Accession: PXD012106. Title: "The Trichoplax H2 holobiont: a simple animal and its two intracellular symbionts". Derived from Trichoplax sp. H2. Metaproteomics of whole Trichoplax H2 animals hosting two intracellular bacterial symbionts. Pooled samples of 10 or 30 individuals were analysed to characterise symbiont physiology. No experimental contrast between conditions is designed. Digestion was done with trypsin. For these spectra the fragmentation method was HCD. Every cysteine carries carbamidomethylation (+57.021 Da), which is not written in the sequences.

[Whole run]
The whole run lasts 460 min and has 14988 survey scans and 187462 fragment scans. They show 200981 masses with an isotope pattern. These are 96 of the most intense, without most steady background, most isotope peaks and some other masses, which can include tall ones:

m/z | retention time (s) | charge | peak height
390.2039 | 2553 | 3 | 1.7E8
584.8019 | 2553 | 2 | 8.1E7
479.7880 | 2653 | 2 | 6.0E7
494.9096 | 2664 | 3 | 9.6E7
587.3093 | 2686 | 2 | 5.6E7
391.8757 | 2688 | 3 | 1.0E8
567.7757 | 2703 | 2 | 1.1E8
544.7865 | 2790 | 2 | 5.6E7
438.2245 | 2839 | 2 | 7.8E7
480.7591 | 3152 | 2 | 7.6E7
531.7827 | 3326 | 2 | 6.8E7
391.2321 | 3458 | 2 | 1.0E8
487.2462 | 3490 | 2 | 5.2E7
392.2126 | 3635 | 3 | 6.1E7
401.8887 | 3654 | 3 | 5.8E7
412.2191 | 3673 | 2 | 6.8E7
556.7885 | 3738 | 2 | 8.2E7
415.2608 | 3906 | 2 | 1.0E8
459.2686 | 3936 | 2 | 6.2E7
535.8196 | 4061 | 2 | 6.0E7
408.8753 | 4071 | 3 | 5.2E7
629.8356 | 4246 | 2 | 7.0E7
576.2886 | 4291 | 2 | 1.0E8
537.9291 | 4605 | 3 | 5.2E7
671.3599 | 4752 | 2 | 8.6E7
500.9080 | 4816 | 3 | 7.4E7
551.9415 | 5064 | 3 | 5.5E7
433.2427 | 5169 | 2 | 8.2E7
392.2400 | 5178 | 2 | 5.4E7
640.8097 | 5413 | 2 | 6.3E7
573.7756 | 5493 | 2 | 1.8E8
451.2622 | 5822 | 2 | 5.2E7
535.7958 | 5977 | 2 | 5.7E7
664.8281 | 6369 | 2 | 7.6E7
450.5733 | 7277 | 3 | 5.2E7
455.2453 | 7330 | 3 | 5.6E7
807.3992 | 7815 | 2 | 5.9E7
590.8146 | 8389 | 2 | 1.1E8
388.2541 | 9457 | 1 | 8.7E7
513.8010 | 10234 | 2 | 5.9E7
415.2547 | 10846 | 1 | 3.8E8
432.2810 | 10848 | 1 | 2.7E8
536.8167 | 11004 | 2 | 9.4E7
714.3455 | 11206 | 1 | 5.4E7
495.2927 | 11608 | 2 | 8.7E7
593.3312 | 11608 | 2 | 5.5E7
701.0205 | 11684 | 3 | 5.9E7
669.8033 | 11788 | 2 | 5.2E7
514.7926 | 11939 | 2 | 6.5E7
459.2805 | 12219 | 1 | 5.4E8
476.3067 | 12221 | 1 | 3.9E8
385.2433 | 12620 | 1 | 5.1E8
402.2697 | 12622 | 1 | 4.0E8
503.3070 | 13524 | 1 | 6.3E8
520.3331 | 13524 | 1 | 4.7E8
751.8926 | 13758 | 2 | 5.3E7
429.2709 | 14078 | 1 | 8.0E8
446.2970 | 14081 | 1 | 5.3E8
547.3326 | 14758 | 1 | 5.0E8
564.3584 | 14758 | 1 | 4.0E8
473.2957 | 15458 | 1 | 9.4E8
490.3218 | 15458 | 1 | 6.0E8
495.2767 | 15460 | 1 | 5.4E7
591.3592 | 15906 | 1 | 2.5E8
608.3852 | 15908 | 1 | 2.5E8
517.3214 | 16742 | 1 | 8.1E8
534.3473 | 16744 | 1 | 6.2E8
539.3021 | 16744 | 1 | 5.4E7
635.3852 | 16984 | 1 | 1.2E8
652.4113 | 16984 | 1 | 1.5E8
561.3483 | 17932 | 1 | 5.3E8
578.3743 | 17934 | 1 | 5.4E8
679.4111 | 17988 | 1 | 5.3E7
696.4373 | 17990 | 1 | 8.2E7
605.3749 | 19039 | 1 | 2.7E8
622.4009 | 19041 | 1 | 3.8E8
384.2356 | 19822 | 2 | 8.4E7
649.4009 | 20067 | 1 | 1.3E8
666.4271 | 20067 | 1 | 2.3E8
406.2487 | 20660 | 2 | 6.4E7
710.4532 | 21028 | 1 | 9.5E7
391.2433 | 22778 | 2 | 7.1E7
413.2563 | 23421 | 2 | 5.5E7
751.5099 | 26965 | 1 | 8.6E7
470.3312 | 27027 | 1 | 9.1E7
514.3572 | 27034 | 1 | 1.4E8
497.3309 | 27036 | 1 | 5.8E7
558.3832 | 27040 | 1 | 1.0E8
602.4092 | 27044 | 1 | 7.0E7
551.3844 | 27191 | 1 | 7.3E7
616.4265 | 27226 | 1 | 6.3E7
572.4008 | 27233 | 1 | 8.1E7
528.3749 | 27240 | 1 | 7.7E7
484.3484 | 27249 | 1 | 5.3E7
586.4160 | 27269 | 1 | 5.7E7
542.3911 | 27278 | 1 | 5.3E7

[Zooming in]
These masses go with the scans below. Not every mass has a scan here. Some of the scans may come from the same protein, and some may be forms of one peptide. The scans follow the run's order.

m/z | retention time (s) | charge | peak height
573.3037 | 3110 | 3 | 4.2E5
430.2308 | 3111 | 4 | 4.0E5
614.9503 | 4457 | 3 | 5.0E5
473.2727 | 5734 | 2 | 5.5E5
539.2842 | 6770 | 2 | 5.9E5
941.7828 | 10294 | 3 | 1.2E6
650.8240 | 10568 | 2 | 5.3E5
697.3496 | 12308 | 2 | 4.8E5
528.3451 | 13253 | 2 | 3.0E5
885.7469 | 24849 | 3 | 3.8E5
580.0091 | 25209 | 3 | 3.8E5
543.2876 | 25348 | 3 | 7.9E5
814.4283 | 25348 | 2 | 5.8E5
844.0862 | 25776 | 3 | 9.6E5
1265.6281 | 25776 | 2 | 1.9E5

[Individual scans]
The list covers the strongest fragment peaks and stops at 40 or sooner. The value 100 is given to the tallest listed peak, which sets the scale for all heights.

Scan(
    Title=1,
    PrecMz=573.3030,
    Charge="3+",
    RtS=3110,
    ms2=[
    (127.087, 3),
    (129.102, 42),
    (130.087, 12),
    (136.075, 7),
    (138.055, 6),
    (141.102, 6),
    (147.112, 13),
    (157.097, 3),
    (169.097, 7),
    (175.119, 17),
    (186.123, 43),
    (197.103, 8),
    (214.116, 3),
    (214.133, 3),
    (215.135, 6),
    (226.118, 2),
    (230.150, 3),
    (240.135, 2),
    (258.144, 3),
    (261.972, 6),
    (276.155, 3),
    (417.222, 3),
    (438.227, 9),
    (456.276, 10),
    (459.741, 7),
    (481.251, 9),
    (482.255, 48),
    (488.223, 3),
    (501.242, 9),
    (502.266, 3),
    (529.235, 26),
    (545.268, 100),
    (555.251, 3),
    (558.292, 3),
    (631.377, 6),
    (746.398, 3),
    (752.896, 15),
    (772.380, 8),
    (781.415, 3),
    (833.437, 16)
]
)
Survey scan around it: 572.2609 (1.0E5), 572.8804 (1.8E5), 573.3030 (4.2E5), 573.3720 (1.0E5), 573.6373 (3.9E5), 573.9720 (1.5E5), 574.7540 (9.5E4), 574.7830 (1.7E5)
Peptide call: NVTKEEAISDKNIEK
Estimated probability: 0.99
Fragment assignments:
- y1-H2O, 129.102
- y1-NH3, 130.087
- y1, 147.112
- a2, 186.123
- b2, 214.116
- y2-H2O, 258.144
- y2, 276.155
- y7++, 417.222
- y13+++, 502.266
- y5, 631.377
- y6, 746.398
- y13++, 752.896
- b7, 772.380
- y7, 833.437

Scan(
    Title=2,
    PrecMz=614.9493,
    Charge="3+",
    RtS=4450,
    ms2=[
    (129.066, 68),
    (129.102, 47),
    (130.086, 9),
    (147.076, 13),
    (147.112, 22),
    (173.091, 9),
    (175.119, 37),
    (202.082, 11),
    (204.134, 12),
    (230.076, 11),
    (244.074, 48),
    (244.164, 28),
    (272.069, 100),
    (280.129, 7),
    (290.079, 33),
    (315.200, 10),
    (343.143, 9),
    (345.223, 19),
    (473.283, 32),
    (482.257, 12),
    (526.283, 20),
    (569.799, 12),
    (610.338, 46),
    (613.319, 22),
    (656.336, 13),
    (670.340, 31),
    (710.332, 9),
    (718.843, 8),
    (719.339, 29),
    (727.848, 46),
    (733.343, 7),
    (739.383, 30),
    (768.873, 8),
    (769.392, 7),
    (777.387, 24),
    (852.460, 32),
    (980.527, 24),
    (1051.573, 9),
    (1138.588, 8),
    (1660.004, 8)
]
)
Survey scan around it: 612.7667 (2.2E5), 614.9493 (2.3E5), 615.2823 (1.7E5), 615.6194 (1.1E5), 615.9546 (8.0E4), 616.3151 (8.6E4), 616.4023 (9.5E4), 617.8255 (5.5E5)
Peptide call: ECVDNSSAQLEHQAVR
Estimated probability: 0.99
Fragment assignments:
- y1, 175.119
- internal NS, 202.082
- internal DN, 230.076
- b2-H2O, 272.069
- b2, 290.079
- y3, 345.223
- y4, 473.283
- y8-NH3++, 482.257
- y9++, 526.283
- y10++, 569.799
- y5, 610.338
- y11++, 613.319
- y12++, 670.340
- y13-H2O++, 718.843
- y13-NH3++, 719.339
- y13++, 727.848
- y6, 739.383
- y14-NH3++, 768.873
- y14++, 777.387
- y7, 852.460
- y8, 980.527
- y9, 1051.573
- y10, 1138.588

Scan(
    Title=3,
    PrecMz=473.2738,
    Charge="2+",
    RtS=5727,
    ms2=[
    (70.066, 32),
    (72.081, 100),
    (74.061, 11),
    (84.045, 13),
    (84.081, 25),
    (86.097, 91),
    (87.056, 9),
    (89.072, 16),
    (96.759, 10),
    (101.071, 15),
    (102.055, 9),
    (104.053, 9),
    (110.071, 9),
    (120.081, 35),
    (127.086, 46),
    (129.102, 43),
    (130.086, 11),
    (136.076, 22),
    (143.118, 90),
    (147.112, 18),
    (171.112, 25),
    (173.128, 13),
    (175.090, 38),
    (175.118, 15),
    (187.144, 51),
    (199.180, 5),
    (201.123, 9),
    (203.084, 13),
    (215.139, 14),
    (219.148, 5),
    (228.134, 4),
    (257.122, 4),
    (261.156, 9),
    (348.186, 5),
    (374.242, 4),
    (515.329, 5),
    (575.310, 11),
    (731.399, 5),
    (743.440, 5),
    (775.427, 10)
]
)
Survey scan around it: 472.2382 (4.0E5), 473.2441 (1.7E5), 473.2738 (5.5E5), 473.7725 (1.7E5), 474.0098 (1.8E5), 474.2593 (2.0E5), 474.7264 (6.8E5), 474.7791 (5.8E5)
Peptide call: AVSINLGSGK
Estimated probability: 0.90
Fragment assignments:
- immonium V, 72.081
- immonium K-NH3, 84.081
- immonium L/I, 86.097
- immonium N, 87.056
- y1-H2O, 129.102
- y1-NH3, 130.086
- a2, 143.118
- y1, 147.112
- b2, 171.112
- internal SI-CO, 173.128
- internal SI, 201.123
- internal IN, 228.134
- y4, 348.186
- y6, 575.310
- y8, 775.427

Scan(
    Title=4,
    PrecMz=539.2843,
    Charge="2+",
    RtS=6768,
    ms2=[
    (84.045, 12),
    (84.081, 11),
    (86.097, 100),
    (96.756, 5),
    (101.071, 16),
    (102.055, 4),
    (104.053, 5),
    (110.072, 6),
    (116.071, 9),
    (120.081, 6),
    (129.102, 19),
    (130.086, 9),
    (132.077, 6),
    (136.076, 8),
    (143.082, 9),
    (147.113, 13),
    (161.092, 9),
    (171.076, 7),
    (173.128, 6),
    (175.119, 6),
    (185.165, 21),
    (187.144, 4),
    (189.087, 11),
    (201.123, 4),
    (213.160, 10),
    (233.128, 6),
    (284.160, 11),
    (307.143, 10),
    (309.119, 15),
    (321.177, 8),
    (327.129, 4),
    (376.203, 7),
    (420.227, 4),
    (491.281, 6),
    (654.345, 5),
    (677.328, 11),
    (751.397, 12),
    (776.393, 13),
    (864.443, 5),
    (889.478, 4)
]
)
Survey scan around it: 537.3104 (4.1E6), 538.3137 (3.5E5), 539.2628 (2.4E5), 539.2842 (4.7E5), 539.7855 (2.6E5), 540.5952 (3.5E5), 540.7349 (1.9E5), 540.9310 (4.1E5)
Peptide call: STIVEQLCK
Estimated probability: 0.99
Fragment assignments:
- immonium E-H2O, 84.045
- immonium K-NH3, 84.081
- immonium L/I, 86.097
- immonium Q, 101.071
- immonium E, 102.055
- y1-H2O, 129.102
- y1-NH3, 130.086
- y1, 147.113
- a2, 161.092
- b2-H2O, 171.076
- internal IV-CO, 185.165
- b2, 189.087
- internal IV, 213.160
- b3-H2O, 284.160
- y2, 307.143
- y3, 420.227
- y5, 677.328
- y6, 776.393
- y7, 889.478

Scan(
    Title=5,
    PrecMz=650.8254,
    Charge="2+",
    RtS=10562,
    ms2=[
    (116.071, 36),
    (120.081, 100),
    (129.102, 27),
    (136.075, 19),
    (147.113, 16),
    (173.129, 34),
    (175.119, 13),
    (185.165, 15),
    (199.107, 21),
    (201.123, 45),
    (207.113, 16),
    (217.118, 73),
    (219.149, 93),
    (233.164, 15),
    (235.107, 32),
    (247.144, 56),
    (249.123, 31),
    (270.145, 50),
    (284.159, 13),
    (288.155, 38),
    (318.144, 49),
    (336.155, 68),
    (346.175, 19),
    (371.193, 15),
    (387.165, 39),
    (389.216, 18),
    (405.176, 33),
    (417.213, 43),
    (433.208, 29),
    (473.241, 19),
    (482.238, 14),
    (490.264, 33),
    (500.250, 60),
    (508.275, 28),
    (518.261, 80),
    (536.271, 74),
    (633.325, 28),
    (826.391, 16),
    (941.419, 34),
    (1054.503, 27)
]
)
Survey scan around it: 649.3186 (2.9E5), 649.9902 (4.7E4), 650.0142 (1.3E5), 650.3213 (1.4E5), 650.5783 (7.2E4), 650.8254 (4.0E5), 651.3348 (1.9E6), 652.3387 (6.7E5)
Peptide call: VFIDSVDSYAGK
Estimated probability: 0.90
Fragment assignments:
- immonium F, 120.081
- y1-H2O, 129.102
- immonium Y, 136.075
- y1, 147.113
- a2, 219.149
- b2, 247.144
- y8, 826.391
- y9, 941.419
- y10, 1054.503

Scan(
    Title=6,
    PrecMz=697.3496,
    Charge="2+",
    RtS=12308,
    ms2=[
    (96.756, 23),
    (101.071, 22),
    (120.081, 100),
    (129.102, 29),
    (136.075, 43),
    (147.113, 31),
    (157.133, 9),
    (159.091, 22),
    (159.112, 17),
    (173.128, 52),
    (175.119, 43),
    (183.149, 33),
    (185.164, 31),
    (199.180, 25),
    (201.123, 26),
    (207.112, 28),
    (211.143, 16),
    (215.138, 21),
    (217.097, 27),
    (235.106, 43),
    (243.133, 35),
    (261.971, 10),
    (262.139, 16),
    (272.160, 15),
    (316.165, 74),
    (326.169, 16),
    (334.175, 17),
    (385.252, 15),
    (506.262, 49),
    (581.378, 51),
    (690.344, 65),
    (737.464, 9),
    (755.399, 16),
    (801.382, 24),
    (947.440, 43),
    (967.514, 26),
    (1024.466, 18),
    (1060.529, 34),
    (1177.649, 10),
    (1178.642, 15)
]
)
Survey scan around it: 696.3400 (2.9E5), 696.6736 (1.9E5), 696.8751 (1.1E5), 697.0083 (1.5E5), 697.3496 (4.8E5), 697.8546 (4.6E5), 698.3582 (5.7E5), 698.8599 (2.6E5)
Peptide call: FSVIEQPSPFDK
Estimated probability: 0.90
Fragment assignments:
- immonium Q, 101.071
- immonium F, 120.081
- y1-H2O, 129.102
- y1, 147.113
- a2, 207.112
- internal IE-CO, 215.138
- b2-H2O, 217.097
- b2, 235.106
- internal IE, 243.133
- y2, 262.139
- b3-H2O, 316.165
- b3, 334.175
- y4, 506.262
- y6, 690.344
- y7-NH3, 801.382
- y8, 947.440
- y9, 1060.529
Probably co-isolated: QSPIDDGVPVPIR (2+), giving y1 175.119, y3 385.252, y5 581.378, y7 737.464, y9 967.514, y11 1177.649

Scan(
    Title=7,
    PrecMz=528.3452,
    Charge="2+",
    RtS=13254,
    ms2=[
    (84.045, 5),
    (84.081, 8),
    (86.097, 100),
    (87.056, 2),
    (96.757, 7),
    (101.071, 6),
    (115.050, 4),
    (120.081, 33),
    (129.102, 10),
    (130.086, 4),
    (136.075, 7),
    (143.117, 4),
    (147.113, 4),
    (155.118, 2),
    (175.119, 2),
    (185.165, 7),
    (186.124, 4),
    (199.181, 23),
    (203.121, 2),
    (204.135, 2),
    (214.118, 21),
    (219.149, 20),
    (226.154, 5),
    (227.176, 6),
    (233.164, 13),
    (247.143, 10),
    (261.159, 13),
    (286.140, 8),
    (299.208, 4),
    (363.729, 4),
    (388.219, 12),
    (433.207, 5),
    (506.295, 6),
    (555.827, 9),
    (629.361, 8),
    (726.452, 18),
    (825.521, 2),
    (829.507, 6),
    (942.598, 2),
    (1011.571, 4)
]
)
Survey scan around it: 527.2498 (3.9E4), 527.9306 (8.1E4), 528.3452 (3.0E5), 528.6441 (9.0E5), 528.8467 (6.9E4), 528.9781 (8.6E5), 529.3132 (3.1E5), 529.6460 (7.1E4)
Peptide call: IINLQLLTK
Estimated probability: 0.90
Fragment assignments:
- immonium Q-NH3, 84.045
- immonium K-NH3, 84.081
- immonium L/I, 86.097
- immonium N, 87.056
- immonium Q, 101.071
- y1-H2O, 129.102
- y1-NH3, 130.086
- y1, 147.113
- a2, 199.181
- b2, 227.176
- y7, 829.507
- y8, 942.598
Probably co-isolated: GGVIFVADVPKLPSGK (3+), giving b2 115.050, y2 204.135, b3 214.118, y4 388.219, y7 726.452, y8 825.521

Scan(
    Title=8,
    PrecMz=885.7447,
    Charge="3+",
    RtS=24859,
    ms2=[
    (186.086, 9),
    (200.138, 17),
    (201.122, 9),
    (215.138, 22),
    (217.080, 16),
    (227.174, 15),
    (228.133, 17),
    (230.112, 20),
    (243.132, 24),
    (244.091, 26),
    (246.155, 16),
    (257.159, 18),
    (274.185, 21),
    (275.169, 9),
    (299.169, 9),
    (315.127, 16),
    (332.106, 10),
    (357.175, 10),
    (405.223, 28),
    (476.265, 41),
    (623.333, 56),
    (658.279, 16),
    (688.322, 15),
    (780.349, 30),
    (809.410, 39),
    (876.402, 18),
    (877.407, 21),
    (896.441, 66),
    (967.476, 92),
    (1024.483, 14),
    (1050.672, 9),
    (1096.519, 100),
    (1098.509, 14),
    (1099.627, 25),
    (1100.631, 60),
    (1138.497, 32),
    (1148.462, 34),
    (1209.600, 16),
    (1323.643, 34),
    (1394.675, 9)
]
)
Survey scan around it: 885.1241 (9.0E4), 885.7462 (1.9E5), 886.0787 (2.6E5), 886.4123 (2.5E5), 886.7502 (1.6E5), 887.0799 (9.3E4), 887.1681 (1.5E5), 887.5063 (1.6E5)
Peptide call: KNEQTNCGSELANLEASWFAMVR
Estimated probability: 0.99
Fragment assignments:
- internal AN, 186.086
- internal NL-CO, 200.138
- internal EL-CO, 215.138
- internal SE, 217.080
- internal NL, 228.133
- internal QT, 230.112
- internal EL, 243.132
- internal NE, 244.091
- y2-NH3, 257.159
- y2, 274.185
- internal LAN, 299.169
- internal NLE, 357.175
- y3, 405.223
- y4, 476.265
- y5, 623.333
- b12-NH3++, 658.279
- b14++, 780.349
- y6, 809.410
- y7, 896.441
- y8, 967.476
- y9, 1096.519
- b10, 1148.462
- y10, 1209.600
- y11, 1323.643
- y12, 1394.675

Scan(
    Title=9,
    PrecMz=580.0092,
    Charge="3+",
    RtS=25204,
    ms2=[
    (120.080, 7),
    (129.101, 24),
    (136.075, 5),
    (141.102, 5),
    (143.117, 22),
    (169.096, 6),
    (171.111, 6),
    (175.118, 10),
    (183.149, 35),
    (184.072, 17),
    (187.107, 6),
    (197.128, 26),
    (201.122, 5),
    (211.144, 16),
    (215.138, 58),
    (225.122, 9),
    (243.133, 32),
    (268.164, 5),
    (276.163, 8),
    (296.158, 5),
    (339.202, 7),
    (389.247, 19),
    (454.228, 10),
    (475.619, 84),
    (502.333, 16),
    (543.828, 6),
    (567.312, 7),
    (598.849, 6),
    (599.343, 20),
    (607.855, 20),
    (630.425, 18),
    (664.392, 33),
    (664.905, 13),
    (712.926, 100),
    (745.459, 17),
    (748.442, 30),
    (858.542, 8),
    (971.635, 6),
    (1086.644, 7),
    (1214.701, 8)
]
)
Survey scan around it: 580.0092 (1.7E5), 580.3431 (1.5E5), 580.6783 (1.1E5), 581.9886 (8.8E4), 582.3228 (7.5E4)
Peptide call: ELAPLQDLIDKLITR
Estimated probability: 0.99
Fragment assignments:
- internal AP-CO, 141.102
- internal AP, 169.096
- y1, 175.118
- internal PL-CO, 183.149
- internal PL, 211.144
- a2, 215.138
- b2-H2O, 225.122
- b2, 243.133
- y2, 276.163
- b3-H2O, 296.158
- internal PLQ, 339.202
- y3, 389.247
- internal PLQD, 454.228
- y12+++, 475.619
- y4, 502.333
- y9++, 543.828
- internal PLQDL, 567.312
- y10-H2O++, 598.849
- y10-NH3++, 599.343
- y10++, 607.855
- y5, 630.425
- y11++, 664.392
- y12++, 712.926
- y6, 745.459
- y13++, 748.442
- y7, 858.542
- y8, 971.635
- y9, 1086.644
- y10, 1214.701

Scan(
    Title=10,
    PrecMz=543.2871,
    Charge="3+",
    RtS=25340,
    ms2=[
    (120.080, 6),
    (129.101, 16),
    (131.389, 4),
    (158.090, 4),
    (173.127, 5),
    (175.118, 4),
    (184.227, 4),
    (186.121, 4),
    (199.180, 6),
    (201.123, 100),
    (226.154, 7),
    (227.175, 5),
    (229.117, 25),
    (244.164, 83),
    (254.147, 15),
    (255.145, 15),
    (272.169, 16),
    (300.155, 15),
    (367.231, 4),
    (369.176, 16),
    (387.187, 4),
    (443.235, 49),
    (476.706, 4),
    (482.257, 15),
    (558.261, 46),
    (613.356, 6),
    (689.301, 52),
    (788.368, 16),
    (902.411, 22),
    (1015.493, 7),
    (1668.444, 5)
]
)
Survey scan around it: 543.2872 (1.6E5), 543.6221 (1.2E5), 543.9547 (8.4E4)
Peptide call: DLASIILNVMDGNPR
Estimated probability: 0.99
Fragment assignments:
- y1-NH3, 158.090
- y1, 175.118
- internal II-CO, 199.180
- a2, 201.123
- internal II, 227.175
- b2, 229.117
- y2-NH3, 255.145
- y2, 272.169
- b3, 300.155
- b4-H2O, 369.176
- b4, 387.187
- y4, 443.235
- b5-H2O, 482.257
- y5, 558.261
- b6, 613.356
- y6, 689.301
- y7, 788.368
- y8, 902.411
- y9, 1015.493

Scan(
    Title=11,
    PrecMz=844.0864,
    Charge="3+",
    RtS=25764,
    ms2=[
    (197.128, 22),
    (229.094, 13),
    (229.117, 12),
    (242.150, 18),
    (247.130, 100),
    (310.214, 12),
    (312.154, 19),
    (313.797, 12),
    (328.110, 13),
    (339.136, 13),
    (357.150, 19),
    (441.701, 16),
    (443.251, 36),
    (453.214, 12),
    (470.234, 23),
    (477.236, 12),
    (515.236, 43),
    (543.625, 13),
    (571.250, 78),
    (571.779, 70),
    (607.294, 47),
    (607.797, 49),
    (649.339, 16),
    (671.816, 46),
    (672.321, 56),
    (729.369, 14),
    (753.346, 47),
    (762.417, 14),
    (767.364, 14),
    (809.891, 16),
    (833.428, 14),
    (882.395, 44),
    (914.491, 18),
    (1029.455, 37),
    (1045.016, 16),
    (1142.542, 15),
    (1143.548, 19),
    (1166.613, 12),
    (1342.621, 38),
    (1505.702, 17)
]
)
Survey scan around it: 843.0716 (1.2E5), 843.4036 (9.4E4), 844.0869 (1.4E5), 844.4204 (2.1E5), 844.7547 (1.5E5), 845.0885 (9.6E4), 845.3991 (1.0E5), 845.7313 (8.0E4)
Peptide call: SRPDDPVDFLAEYLLQNNPVID
Estimated probability: 0.99
Fragment assignments:
- internal PV, 197.128
- internal NN, 229.094
- y2-H2O, 229.117
- internal LQ, 242.150
- y2, 247.130
- internal PVI, 310.214
- internal DPV, 312.154
- internal QNN, 357.150
- b8++, 441.701
- y4, 443.251
- internal LQNN, 470.234
- internal LAEY, 477.236
- b9++, 515.236
- b5, 571.250
- b10++, 571.779
- b11++, 607.294
- b11++ 13C, 607.797
- b12++, 671.816
- b12++ 13C, 672.321
- b13++, 753.346
- b7, 767.364
- b14++, 809.891
- b8, 882.395
- b9, 1029.455
- b10, 1142.542
- b10 13C, 1143.548
- b12, 1342.621
- b13, 1505.702

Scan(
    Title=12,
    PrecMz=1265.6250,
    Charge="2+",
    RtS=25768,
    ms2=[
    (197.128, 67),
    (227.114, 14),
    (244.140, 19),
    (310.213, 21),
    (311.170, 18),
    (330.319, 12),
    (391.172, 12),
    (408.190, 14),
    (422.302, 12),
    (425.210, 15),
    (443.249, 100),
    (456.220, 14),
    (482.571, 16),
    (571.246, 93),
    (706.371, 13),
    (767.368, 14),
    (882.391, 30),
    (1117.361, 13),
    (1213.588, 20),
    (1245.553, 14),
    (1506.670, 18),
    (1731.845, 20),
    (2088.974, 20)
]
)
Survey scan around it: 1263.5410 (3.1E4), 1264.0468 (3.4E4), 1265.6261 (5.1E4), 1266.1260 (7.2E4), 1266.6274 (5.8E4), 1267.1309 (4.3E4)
The same neutral mass as scan 11, at another charge and at about the same time. Shared peaks include that scan's b5, b7, b8 and y4.
Peptide call: SRPDDPVDFLAEYLLQNNPVID
Estimated probability: 0.90
Fragment assignments:
- internal PV, 197.128
- b2-NH3, 227.114
- b2, 244.140
- internal PVI, 310.213
- internal NPV, 311.170
- y4, 443.249
- b4, 456.220
- b5, 571.246
- b7, 767.368
- b8, 882.391
- b11, 1213.588
- b15, 1731.845

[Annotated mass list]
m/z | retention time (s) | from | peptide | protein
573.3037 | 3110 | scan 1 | NVTKEEAISDKNIEK | Adenylate kinase 7 (B3RKN2)
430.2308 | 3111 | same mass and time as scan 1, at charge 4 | NVTKEEAISDKNIEK | Adenylate kinase 7 (B3RKN2)
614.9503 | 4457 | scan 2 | ECVDNSSAQLEHQAVR | Pre-mRNA-splicing factor SPF27 (B3RT44)
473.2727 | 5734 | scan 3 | AVSINLGSGK | Adenylate kinase 7 (B3RKN2)
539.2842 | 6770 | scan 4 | STIVEQLCK | Adenylate kinase 7 (B3RKN2)
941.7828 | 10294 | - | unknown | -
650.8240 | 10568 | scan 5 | VFIDSVDSYAGK | Adenylate kinase 7 (B3RKN2)
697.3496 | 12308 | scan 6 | FSVIEQPSPFDK | Saccharopine dehydrogenase NADP binding domain-containing protein (B3RVT4)
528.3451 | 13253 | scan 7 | IINLQLLTK | Pre-mRNA-splicing factor SPF27 (B3RT44)
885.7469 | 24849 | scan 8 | KNEQTNCGSELANLEASWFAMVR | Pre-mRNA-splicing factor SPF27 (B3RT44)
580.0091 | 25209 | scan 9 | ELAPLQDLIDKLITR | MOB kinase activator 1A (B3S5D7)
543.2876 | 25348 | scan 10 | DLASIILNVMDGNPR | Adenylate kinase 7 (B3RKN2)
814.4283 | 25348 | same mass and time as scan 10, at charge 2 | DLASIILNVMDGNPR | Adenylate kinase 7 (B3RKN2)
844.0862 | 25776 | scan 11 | SRPDDPVDFLAEYLLQNNPVID | Adenylate kinase 7 (B3RKN2)
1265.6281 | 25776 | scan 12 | SRPDDPVDFLAEYLLQNNPVID | Adenylate kinase 7 (B3RKN2)

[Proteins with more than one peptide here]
- Scans 1, 3, 4, 5, 10, 11 and 12: 6 peptides of Adenylate kinase 7 (TRIADDRAFT_52831, B3RKN2, Trichoplax adhaerens). These scans cover residues 5-16, 236-250, 270-279, 282-296, 359-367 and 682-703 of its 703 residues.
- Scans 2, 7 and 8: 3 peptides of Pre-mRNA-splicing factor SPF27 (TRIADDRAFT_50080, B3RT44, Trichoplax adhaerens). These scans cover residues 95-119 and 158-180 of its 210 residues.